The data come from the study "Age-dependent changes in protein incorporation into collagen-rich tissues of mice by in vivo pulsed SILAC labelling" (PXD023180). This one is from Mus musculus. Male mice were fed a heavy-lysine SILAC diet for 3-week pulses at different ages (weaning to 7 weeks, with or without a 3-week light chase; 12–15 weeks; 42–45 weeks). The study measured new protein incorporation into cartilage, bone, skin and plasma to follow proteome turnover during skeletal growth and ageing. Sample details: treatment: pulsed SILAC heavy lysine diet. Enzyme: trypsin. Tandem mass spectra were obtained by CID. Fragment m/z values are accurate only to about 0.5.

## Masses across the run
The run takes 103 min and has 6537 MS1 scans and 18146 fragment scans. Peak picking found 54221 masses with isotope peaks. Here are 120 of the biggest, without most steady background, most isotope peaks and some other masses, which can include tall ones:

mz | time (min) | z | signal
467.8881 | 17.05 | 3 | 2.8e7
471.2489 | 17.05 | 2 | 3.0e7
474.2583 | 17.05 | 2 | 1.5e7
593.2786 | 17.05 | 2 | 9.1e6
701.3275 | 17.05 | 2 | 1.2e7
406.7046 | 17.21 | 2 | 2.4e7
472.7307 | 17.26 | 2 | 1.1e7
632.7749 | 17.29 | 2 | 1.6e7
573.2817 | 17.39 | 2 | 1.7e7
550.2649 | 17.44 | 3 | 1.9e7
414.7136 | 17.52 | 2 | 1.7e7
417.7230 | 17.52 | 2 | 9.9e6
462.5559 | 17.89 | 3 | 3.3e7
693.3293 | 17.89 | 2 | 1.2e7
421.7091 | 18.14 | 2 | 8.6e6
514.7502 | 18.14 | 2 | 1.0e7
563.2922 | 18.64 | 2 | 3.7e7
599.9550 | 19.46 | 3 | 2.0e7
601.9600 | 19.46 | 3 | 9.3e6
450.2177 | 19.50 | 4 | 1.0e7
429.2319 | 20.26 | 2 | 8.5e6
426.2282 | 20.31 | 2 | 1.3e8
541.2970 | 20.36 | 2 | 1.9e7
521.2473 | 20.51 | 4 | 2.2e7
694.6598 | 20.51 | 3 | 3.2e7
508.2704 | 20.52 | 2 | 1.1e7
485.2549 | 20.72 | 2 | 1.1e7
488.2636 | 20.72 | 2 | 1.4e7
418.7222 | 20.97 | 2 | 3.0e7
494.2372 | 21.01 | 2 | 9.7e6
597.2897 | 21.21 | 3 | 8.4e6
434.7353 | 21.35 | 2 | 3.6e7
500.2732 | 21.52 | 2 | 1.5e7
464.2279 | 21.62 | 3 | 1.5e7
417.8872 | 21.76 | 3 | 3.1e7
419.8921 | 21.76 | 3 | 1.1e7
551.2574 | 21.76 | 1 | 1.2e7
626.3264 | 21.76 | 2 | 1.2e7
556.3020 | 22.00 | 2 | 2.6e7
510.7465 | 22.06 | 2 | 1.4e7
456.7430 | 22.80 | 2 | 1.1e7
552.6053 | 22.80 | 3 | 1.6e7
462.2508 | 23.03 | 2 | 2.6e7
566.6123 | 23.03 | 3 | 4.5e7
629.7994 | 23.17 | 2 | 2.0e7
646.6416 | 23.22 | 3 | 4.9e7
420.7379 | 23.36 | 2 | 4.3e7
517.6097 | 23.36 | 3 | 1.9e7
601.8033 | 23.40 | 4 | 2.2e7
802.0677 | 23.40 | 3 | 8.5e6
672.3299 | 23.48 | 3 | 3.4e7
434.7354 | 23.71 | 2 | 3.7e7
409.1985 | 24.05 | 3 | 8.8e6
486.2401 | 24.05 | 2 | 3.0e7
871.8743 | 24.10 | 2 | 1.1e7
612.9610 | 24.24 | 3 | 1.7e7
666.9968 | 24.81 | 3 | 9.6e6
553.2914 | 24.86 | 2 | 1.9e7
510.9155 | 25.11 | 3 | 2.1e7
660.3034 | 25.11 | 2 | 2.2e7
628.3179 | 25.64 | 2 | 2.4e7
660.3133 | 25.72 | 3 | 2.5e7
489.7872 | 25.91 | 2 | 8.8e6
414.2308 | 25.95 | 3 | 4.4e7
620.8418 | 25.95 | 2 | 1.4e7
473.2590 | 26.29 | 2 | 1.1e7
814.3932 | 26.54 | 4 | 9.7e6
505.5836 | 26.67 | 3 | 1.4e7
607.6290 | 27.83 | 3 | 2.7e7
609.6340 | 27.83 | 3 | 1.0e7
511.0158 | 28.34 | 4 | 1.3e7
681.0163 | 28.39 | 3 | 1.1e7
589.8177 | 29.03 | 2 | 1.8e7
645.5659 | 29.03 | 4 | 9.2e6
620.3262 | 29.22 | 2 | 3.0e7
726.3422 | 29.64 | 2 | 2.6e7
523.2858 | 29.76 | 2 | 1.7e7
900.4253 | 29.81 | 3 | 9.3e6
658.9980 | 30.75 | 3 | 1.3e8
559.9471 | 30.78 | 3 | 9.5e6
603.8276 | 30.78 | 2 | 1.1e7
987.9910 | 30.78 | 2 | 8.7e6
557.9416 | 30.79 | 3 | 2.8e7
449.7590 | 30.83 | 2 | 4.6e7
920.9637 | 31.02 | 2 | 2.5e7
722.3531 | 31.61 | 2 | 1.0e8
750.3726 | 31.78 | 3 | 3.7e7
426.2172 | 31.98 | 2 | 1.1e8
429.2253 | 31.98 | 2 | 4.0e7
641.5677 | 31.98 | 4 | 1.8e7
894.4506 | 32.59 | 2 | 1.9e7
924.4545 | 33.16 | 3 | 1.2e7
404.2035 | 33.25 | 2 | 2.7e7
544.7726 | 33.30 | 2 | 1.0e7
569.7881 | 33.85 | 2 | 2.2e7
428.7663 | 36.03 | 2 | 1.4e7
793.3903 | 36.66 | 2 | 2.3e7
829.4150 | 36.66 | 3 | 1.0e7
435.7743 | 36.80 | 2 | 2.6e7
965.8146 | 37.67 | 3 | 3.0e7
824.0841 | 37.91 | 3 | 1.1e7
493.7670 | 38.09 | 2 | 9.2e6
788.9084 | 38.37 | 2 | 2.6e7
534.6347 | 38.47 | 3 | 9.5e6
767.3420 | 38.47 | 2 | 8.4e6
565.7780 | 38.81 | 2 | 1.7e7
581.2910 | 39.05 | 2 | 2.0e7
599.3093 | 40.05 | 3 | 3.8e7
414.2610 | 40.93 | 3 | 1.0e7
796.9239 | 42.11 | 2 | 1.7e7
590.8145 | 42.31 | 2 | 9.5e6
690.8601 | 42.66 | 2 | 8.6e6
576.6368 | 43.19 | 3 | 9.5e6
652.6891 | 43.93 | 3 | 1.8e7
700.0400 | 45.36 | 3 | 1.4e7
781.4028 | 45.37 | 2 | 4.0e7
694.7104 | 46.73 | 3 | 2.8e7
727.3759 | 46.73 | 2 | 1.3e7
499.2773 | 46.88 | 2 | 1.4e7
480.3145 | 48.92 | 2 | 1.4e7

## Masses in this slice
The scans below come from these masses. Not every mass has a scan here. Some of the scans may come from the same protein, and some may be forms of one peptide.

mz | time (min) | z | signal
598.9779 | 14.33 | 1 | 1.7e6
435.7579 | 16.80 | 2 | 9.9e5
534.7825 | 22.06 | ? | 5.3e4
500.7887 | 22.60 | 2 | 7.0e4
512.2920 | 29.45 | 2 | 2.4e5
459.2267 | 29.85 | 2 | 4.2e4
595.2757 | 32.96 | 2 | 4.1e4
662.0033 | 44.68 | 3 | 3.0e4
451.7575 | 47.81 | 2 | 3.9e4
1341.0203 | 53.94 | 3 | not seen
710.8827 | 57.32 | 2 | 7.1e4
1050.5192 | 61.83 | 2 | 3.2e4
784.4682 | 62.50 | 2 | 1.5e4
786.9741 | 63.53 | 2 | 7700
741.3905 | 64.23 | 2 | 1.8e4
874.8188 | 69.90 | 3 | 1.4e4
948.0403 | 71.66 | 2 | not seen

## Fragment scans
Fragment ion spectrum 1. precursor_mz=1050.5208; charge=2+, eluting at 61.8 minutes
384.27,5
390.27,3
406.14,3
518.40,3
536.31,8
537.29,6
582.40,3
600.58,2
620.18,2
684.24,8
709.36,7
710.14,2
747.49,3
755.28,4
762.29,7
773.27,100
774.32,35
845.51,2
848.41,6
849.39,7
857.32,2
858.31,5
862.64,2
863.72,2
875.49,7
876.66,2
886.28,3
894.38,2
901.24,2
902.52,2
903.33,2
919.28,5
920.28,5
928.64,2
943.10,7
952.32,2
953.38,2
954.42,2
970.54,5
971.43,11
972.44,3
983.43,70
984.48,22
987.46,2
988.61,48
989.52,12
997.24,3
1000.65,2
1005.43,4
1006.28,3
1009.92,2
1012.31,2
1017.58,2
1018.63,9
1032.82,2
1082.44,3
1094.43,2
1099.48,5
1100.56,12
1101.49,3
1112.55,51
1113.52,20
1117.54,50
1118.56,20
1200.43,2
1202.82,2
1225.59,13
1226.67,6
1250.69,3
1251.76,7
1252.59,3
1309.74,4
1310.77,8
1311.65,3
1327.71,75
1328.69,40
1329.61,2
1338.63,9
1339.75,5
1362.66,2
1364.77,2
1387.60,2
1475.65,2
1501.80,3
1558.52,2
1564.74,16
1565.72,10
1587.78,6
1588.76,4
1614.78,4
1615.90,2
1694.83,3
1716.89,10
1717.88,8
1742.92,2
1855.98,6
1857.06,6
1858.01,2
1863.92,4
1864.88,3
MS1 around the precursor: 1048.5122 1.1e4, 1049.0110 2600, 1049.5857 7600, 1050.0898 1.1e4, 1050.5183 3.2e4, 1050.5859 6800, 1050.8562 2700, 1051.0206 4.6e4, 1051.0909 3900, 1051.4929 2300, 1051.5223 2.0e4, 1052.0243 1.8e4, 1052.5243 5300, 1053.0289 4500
Labelled peaks: 773.27 (y6), 1327.71 (b12), 983.43 (y8), 1112.55 (y9), 1117.54 (b10), 988.61 (b9), 1328.69 (b12 M+1), 774.32 (y6 M+1), 984.48 (y8 M+1), 1118.56 (b10 M+1), 1113.52 (y9 M+1), 1564.74 (y13), 1225.59 (y10), 989.52 (b9 M+1), 1100.56 (b10-NH3), 971.43 (b9-NH3), 1565.72 (y13 M+1), 1716.89 (b15), 1338.63 (y11), 1310.77 (b12-NH3), 1717.88 (b15 M+1), 536.31 (b5), 762.29 (b7), 875.49 (b8), 943.10 (y16++), 1587.78 (b14), 1226.67 (y10 M+1), 1339.75 (y11 M+1), 970.54 (b9-H2O), 1099.48 (b10-H2O), 384.27 (y3), 1863.92 (b16), 1588.76 (b14 M+1), 1309.74 (b12-H2O), 755.28 (y6-H2O), 1311.65 (b12-NH3 M+1), 886.28 (y7), 390.27 (b4-NH3), 518.40 (b5-H2O), 1101.49 (b10-NH3 M+1), 972.44 (b9-NH3 M+1), 1864.88 (b16 M+1), 1094.43 (y9-H2O), 876.66 (b8 M+1)
Potential peptides: {"TNGK[Label:13C(6)]EPELLEPIPYEFM[Oxidation]A": "99%"}

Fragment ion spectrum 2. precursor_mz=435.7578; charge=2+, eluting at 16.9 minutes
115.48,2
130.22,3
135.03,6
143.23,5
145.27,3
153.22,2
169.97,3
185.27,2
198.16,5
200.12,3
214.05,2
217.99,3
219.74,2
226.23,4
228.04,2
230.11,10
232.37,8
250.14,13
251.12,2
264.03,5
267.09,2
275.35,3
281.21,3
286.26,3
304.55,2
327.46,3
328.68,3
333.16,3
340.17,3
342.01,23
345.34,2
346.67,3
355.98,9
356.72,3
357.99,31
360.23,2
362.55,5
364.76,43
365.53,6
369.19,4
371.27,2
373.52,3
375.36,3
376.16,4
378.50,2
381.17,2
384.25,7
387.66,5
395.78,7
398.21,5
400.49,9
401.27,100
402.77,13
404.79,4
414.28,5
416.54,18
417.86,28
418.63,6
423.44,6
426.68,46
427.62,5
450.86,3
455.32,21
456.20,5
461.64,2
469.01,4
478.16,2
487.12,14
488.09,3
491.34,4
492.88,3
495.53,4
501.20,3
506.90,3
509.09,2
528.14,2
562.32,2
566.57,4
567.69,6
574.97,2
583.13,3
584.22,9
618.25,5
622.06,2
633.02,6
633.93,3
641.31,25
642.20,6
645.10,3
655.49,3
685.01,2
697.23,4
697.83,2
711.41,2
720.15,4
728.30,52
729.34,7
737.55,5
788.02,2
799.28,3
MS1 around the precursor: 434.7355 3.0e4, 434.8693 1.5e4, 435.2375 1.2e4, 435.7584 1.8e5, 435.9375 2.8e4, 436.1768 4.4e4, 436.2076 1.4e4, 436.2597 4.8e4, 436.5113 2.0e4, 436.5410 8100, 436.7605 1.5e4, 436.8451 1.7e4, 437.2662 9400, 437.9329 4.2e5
Labelled peaks: 728.30 (y7), 426.68 (precursor-H2O++), 364.76 (y7++), 641.31 (y6), 455.32 (y4), 487.12 (b6), 250.14 (y2), 230.11 (b3), 584.22 (y5), 400.49 (y8++), 729.34 (y7 M+1), 384.25 (y3), 135.03 (y1-H2O), 642.20 (y6 M+1), 456.20 (y4 M+1), 398.21 (b5-H2O), 488.09 (b6 M+1), 711.41 (y7-NH3)
Potential peptides: {"AASGEAK[Label:13C(6)]PK[Label:13C(6)]": "99%"}

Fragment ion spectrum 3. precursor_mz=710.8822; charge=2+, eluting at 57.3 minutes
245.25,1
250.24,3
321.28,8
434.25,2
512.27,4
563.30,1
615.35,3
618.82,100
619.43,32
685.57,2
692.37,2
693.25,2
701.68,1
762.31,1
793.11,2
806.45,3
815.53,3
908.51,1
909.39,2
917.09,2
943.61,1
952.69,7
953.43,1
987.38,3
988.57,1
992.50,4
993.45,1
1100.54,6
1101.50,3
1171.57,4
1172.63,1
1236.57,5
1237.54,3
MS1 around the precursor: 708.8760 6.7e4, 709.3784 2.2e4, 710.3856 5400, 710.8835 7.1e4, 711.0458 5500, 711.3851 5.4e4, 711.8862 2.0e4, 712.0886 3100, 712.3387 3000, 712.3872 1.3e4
Labelled peaks: 618.82 (y10++), 321.28 (y3), 1100.54 (b9), 1236.57 (y10), 1171.57 (b10), 992.50 (y8), 1237.54 (y10 M+1), 615.35 (b5), 250.24 (y2), 987.38 (b8), 1101.50 (b9 M+1), 806.45 (y7), 434.25 (y4), 563.30 (y5), 1172.63 (b10 M+1), 993.45 (y8 M+1), 988.57 (b8 M+1)
Potential peptides: {"ALPFWNEEIAPK[Label:13C(6)]": "99%"}

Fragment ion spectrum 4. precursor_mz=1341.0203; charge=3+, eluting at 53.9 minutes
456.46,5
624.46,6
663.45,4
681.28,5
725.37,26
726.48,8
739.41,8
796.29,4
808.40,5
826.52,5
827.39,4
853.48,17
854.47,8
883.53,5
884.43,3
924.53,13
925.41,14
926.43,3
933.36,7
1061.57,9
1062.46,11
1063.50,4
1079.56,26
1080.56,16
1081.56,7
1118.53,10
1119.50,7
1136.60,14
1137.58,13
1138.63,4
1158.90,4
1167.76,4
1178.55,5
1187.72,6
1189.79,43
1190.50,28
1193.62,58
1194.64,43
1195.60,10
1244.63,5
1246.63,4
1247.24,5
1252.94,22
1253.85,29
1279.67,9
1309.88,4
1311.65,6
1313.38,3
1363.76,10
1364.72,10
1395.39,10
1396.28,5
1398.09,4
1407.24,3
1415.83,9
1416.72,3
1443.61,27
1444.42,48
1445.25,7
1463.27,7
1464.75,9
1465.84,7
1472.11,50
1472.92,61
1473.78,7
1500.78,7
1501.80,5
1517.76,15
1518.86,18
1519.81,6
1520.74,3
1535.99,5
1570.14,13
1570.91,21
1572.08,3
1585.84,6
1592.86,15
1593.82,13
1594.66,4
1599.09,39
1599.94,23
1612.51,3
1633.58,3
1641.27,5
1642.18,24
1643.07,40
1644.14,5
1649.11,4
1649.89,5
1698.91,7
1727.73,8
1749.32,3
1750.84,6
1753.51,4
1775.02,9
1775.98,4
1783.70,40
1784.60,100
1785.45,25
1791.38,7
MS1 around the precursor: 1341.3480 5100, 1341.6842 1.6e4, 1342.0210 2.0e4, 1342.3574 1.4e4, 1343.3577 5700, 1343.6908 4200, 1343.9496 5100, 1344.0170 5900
Labelled peaks: nothing assigned
Potential peptides: no reliable match

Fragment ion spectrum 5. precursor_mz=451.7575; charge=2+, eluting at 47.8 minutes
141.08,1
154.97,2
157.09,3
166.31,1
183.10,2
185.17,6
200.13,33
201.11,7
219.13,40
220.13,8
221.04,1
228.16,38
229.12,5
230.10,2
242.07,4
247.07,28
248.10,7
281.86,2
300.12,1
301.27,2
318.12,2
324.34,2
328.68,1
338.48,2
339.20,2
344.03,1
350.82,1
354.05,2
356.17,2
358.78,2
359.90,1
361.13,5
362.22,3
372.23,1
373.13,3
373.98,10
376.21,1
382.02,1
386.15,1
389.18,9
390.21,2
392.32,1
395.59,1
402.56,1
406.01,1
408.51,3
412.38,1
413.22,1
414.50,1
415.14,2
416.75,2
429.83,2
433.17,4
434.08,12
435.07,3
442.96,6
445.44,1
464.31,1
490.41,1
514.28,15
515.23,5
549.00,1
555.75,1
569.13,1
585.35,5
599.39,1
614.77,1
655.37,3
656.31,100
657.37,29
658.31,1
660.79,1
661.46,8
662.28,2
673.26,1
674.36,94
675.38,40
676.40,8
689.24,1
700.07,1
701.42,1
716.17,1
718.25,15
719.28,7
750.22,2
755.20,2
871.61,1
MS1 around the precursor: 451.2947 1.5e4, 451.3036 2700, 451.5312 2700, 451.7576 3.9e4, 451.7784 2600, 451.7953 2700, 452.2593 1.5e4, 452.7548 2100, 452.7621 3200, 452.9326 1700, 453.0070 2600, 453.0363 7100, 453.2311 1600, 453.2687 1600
Labelled peaks: 656.31 (y6), 219.13 (a2), 657.37 (y6 M+1), 247.07 (b2), 433.17 (b4), 318.12 (b3), 750.22 (b7)
Potential peptides: {"FVADGIFK[Label:13C(6)]": "99%"}

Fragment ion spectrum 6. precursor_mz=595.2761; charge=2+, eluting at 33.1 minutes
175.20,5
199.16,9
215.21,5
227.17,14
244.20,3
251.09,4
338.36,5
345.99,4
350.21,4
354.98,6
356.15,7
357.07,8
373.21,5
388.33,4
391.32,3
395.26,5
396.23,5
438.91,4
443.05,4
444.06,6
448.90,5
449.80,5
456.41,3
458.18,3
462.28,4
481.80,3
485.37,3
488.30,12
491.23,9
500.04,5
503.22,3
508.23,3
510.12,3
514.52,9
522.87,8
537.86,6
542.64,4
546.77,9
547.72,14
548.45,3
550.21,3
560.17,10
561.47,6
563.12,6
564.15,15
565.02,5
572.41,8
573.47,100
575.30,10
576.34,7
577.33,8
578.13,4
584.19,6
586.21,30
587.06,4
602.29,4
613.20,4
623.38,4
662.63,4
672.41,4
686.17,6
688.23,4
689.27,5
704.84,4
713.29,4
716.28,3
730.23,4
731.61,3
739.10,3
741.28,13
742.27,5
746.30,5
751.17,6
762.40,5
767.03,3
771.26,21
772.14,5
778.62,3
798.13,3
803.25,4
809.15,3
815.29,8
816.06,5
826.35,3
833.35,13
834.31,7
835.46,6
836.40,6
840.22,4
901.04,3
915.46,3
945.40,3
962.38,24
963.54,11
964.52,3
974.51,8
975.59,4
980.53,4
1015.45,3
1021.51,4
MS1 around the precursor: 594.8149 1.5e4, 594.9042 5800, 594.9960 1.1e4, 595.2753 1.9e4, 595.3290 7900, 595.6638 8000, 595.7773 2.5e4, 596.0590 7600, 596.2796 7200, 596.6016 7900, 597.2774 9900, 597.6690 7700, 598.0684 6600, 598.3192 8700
Labelled peaks: 573.47 (y5), 586.21 (precursor-H2O++), 560.17 (b4), 357.07 (b3-NH3), 356.15 (b3-H2O), 746.30 (b6)
Potential peptides: {"[Carbamyl]-MAKWGEGDPR": "80%"}

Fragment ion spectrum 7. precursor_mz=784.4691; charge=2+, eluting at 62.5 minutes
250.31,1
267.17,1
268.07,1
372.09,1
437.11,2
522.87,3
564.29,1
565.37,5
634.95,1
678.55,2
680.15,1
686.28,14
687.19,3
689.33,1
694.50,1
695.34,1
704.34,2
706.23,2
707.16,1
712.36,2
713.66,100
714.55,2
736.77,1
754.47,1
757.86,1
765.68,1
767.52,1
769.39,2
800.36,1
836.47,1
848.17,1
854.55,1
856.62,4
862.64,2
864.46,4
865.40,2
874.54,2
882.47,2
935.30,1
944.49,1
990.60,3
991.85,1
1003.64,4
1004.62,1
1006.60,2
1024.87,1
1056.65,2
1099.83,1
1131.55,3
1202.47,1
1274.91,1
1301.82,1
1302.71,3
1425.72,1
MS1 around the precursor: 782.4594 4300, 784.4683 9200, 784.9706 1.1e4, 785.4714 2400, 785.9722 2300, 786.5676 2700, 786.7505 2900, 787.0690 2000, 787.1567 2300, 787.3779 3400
Labelled peaks: 713.66 (y13++), 565.37 (y5), 1003.64 (b10), 1131.55 (b11), 990.60 (y9), 678.55 (y6), 1004.62 (b10 M+1)
Potential peptides: {"AAPPQLQALLQAVNK[Label:13C(6)]": "99%"}

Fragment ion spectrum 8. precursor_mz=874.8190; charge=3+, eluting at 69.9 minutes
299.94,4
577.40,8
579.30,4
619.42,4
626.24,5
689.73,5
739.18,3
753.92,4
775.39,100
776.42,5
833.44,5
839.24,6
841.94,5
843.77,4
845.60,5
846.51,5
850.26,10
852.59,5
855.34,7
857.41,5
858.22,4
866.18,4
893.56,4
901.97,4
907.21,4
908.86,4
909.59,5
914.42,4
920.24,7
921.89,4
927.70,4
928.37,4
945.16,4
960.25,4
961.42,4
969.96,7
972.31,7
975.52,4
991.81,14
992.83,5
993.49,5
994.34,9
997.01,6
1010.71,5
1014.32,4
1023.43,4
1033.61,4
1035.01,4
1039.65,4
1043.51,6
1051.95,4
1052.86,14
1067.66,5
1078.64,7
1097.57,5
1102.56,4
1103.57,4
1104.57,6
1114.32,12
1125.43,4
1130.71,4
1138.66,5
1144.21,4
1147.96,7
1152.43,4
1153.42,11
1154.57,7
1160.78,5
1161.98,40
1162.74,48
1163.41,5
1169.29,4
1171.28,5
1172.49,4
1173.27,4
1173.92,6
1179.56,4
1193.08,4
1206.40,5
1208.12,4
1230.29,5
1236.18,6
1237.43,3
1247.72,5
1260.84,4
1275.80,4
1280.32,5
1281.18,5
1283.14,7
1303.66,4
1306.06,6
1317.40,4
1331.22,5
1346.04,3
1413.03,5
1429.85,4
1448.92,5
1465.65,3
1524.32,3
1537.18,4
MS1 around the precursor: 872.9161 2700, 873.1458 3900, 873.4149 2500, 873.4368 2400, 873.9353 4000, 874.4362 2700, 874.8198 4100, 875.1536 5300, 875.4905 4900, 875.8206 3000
Labelled peaks: nothing assigned
Potential peptides: unidentified

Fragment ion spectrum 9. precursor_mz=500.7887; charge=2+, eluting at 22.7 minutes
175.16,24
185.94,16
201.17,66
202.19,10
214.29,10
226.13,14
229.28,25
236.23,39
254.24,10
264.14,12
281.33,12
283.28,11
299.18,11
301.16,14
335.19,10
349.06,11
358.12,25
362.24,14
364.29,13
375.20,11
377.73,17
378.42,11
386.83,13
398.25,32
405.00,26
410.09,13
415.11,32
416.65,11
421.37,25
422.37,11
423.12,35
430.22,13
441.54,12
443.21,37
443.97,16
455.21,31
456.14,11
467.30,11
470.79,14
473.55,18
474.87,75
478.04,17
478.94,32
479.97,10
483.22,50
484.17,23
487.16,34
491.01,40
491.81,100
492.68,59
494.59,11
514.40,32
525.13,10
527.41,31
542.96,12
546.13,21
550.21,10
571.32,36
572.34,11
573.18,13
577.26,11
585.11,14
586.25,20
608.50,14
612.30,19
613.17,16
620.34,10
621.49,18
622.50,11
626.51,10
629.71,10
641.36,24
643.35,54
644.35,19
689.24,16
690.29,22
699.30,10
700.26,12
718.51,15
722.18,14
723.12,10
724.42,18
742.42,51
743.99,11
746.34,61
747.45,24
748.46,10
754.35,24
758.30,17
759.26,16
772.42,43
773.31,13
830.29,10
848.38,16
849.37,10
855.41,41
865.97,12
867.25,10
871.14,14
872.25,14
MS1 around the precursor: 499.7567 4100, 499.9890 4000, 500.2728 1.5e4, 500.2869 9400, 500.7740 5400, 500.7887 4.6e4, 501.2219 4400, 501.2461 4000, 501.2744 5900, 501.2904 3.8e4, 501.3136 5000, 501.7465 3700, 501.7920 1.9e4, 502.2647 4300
Labelled peaks: 491.81 (precursor-H2O++), 201.17 (a2), 643.35 (y5), 772.42 (y6), 443.21 (y7++), 487.16 (b4), 514.40 (y4), 358.12 (b3), 586.25 (b5), 644.35 (y5 M+1), 848.38 (b7), 773.31 (y6 M+1), 264.14 (y2-NH3), 849.37 (b7 M+1)
Potential peptides: {"DLEEVK[Label:13C(6)]QK[Label:13C(6)]": "99%"}

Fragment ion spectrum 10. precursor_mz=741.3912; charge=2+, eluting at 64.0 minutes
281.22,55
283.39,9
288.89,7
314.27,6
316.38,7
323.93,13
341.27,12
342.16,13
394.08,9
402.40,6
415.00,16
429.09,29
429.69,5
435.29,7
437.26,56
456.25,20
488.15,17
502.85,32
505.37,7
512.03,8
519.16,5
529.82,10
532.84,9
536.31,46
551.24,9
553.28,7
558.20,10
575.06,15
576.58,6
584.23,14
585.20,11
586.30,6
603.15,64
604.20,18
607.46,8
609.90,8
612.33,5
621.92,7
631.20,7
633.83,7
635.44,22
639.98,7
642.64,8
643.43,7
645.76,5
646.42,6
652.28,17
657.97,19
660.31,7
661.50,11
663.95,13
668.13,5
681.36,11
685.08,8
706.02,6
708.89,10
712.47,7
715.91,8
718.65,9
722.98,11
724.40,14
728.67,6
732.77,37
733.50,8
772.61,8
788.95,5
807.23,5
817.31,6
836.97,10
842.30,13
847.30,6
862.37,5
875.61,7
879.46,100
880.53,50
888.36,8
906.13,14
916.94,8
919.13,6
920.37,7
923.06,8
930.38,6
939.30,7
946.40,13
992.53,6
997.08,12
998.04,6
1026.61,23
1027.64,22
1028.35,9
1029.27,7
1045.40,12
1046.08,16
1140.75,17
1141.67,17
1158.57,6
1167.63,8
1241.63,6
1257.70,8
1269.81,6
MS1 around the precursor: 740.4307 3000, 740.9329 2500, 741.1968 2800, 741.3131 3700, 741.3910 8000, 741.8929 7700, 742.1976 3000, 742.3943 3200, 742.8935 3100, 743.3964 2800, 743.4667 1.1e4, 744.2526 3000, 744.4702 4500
Labelled peaks: 879.46 (y8), 603.15 (b5), 437.26 (y4), 880.53 (y8 M+1), 536.31 (y5), 732.77 (precursor-H2O++), 1026.61 (y9), 635.44 (y6), 456.25 (b4), 604.20 (b5 M+1), 1140.75 (y10), 323.93 (b3-H2O or y3), 342.16 (b3), 946.40 (b8), 1045.40 (b9), 1269.81 (y11), 314.27 (a3), 847.30 (b7), 1158.57 (b10)
Potential peptides: {"DPENFPFVVLGNK[Label:13C(6)]": "99%"}

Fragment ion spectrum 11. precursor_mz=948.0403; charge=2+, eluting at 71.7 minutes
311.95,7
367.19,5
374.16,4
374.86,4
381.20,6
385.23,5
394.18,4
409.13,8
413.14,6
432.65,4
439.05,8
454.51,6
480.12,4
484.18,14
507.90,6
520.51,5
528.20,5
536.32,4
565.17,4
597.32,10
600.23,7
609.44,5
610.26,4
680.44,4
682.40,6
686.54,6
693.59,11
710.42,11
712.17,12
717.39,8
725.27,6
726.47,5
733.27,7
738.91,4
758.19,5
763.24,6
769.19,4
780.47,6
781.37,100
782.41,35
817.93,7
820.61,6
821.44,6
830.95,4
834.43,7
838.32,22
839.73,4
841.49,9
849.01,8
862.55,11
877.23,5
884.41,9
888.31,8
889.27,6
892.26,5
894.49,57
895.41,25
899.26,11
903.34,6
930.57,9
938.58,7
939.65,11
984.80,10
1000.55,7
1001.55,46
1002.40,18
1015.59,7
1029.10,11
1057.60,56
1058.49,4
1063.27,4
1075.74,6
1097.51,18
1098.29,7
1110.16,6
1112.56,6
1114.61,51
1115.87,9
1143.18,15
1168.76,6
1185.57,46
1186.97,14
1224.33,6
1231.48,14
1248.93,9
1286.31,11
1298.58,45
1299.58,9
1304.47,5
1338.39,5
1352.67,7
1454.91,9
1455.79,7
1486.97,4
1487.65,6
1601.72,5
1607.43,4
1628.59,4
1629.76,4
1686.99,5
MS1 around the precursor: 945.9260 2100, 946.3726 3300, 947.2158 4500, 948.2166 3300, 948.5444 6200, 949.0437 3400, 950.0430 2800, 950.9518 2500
Labelled peaks: 781.37 (y8), 894.49 (y9), 1057.60 (y10), 1114.61 (b10), 1001.55 (b9), 1185.57 (y11), 1298.58 (y12), 782.41 (y8 M+1), 895.41 (y9 M+1), 838.32 (b8), 1002.40 (b9 M+1), 1097.51 (b10-NH3), 710.42 (b7), 597.32 (b6), 1454.91 (y14), 1299.58 (y12 M+1), 409.13 (y5), 1455.79 (y14 M+1), 682.40 (a7), 413.14 (a4), 1058.49 (y10 M+1)
Potential peptides: {"VLIDGVLQYLPFQAAGGK[Label:13C(6)]": "99%"}

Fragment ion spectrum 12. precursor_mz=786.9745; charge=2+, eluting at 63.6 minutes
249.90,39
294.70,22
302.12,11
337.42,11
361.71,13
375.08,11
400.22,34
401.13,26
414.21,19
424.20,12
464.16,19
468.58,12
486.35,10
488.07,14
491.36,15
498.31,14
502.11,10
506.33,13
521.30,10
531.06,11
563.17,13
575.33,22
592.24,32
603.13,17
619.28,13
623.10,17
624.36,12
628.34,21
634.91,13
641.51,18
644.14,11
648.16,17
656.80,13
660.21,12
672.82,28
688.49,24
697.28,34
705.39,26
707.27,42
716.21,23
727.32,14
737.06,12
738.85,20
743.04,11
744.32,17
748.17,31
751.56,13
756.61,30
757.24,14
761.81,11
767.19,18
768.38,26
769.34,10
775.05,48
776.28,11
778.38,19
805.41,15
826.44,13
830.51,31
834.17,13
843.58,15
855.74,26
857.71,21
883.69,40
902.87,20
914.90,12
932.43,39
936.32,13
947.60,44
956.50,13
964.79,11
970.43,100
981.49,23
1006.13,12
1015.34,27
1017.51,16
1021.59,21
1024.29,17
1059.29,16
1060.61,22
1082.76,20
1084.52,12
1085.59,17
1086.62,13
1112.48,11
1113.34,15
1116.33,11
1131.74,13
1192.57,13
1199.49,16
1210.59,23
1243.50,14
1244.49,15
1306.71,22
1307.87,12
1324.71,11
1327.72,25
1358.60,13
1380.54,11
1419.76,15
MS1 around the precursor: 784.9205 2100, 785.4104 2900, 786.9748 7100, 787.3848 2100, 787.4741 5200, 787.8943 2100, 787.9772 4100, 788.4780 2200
Labelled peaks: 932.43 (y8), 592.24 (y5), 705.39 (y6), 981.49 (b9), 1210.59 (b11), 1060.61 (y9), 1306.71 (b12-NH3), 414.21 (a4), 491.36 (y4), 1358.60 (y12), 1131.74 (y10), 1192.57 (b11-H2O), 624.36 (b6-NH3), 424.20 (b4-H2O), 1307.87 (b12-NH3 M+1)
Potential peptides: {"TLNLAQNLLTQLPK[Label:13C(6)]": "99%"}

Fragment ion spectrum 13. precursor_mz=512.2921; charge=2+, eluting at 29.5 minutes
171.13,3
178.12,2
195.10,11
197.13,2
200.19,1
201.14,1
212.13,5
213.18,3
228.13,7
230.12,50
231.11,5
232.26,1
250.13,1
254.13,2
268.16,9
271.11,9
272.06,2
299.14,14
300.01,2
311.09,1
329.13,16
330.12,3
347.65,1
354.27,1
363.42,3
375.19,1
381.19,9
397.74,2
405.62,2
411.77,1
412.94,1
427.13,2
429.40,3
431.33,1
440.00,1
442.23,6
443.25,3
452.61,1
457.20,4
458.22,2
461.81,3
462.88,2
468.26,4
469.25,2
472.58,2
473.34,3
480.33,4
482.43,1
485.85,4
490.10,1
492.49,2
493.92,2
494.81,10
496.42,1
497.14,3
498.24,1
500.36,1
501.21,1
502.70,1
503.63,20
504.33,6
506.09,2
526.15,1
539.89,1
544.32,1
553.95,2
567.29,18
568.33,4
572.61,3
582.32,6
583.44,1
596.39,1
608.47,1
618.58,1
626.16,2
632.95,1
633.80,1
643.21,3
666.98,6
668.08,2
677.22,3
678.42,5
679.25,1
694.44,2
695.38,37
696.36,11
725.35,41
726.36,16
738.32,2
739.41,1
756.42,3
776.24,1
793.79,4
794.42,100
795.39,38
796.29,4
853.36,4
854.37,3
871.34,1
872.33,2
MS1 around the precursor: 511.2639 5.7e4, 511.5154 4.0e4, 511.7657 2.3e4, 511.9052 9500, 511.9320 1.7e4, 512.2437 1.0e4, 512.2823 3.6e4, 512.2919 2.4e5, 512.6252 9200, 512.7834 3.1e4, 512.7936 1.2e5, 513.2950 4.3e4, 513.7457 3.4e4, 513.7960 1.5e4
Labelled peaks: 794.42 (y7), 230.12 (b2), 795.39 (y7 M+1), 695.38 (y6), 567.29 (y5), 329.13 (b3), 696.36 (y6 M+1), 268.16 (y2), 381.19 (y3), 212.13 (b2-H2O), 678.42 (y6-NH3), 853.36 (b8-H2O), 480.33 (y4), 568.33 (y5 M+1), 457.20 (b4), 461.81 (y8++), 756.42 (b7), 643.21 (b6), 738.32 (b7-H2O), 458.22 (b4 M+1), 679.25 (y6-NH3 M+1)
Potential peptides: {"TQVQSVIDK[Label:13C(6)]": "99%"}

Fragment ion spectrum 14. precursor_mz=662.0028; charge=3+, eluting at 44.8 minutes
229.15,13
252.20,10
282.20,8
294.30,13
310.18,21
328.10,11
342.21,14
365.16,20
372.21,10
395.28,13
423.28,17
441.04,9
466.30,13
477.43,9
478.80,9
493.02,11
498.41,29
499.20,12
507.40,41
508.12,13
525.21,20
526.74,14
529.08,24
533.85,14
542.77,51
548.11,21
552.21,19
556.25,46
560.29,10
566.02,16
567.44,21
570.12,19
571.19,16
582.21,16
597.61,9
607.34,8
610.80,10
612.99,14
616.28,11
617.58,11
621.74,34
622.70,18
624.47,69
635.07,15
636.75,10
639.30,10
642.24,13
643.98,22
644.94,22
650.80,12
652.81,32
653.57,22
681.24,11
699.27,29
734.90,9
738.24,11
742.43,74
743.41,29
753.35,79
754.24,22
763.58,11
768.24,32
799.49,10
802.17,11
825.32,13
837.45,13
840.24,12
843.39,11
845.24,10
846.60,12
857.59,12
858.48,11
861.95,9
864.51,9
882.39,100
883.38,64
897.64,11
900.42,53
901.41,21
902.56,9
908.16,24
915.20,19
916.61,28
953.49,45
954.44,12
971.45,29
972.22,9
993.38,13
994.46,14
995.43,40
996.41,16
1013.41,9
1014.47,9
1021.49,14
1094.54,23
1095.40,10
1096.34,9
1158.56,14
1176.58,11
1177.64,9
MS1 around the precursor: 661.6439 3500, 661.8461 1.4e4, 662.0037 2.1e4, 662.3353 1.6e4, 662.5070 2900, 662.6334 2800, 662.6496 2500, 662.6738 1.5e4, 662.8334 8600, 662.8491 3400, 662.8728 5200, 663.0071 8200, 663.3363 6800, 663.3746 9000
Labelled peaks: 742.43 (y6), 900.42 (y8), 542.77 (b10++), 507.40 (b9++), 995.43 (b9-H2O), 621.74 (b12++), 768.24 (b7-H2O), 498.41 (y4 or b9-H2O++), 743.41 (y6 M+1), 971.45 (y9), 699.27 (b6), 916.61 (b17++), 901.41 (y8 M+1), 552.21 (b5-H2O), 996.41 (b9-H2O M+1), 681.24 (b6-H2O), 843.39 (y7), 252.20 (y2), 1013.41 (b9)
Potential peptides: {"GHVFEESQVAGTPM[Oxidation]FVVK[Label:13C(6)]": "75%", "GHVFEESQVAGTP[Oxidation]MFVVK[Label:13C(6)]": "25%"}

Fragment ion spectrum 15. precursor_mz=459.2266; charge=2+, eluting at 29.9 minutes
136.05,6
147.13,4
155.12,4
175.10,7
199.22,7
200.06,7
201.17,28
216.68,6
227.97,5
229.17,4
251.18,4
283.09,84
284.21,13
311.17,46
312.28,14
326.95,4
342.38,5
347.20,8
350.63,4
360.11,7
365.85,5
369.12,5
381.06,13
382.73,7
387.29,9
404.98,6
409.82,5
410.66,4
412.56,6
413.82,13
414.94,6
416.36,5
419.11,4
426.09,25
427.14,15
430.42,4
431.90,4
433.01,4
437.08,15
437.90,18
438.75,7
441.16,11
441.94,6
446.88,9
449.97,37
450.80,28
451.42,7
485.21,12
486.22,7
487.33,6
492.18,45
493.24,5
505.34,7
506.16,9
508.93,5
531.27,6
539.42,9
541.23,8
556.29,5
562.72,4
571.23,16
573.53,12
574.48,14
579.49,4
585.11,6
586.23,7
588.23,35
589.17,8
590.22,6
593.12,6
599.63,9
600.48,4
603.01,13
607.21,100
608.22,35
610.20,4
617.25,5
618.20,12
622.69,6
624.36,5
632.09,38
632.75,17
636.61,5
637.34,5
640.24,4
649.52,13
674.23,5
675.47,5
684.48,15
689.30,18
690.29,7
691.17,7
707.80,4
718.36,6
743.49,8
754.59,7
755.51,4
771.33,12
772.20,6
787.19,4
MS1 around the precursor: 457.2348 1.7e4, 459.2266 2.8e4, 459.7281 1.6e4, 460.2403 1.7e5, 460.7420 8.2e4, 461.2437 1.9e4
Labelled peaks: 607.21 (y6), 283.09 (a2), 311.17 (b2), 492.18 (y5), 449.97 (precursor-H2O++), 608.22 (y6 M+1), 426.09 (b3), 493.24 (y5 M+1)
Potential peptides: {"YFDPANGK[Label:13C(6)]": "95%"}

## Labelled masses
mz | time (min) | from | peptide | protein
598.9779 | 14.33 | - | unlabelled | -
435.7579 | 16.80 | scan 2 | AASGEAK[Label:13C(6)]PK[Label:13C(6)] | H1-3 (or a close relative)
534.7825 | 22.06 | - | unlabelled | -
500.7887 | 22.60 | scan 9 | DLEEVK[Label:13C(6)]QK[Label:13C(6)] | Apoa1
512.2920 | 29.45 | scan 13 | TQVQSVIDK[Label:13C(6)] | Apoa1
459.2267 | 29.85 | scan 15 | YFDPANGK[Label:13C(6)] | Eef2
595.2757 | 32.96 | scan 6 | [Carbamyl]-MAKWGEGDPR (uncertain) | Ahsa1, if the peptide is right
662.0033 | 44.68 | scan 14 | GHVFEESQVAGTPM[Oxidation]FVVK[Label:13C(6)] (site uncertain) | Eef2
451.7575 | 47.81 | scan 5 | FVADGIFK[Label:13C(6)] | Rps3
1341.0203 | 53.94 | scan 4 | unlabelled | -
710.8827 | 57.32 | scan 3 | ALPFWNEEIAPK[Label:13C(6)] | Pgam2
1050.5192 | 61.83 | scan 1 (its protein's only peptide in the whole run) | TNGK[Label:13C(6)]EPELLEPIPYEFM[Oxidation]A | Rpl21 (rests on one peptide)
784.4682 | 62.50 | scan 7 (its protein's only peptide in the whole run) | AAPPQLQALLQAVNK[Label:13C(6)] | Pxmp4 (rests on one peptide)
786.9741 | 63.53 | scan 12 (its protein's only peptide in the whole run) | TLNLAQNLLTQLPK[Label:13C(6)] | Cpn2 (rests on one peptide)
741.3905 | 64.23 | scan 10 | DPENFPFVVLGNK[Label:13C(6)] | Rab7a
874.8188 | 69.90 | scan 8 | unlabelled | -
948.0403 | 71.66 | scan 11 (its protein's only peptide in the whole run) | VLIDGVLQYLPFQAAGGK[Label:13C(6)] | Fcgbp (rests on one peptide)

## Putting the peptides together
- Scans 9 and 13: 2 peptides of Apolipoprotein A-I (Apoa1, Q00623). These scans cover residues 112-119 and 248-256 of its 264 residues.
- Scans 14 and 15: 2 peptides of Elongation factor 2 (Eef2, P58252). These scans cover residues 265-272 and 768-785 of its 858 residues.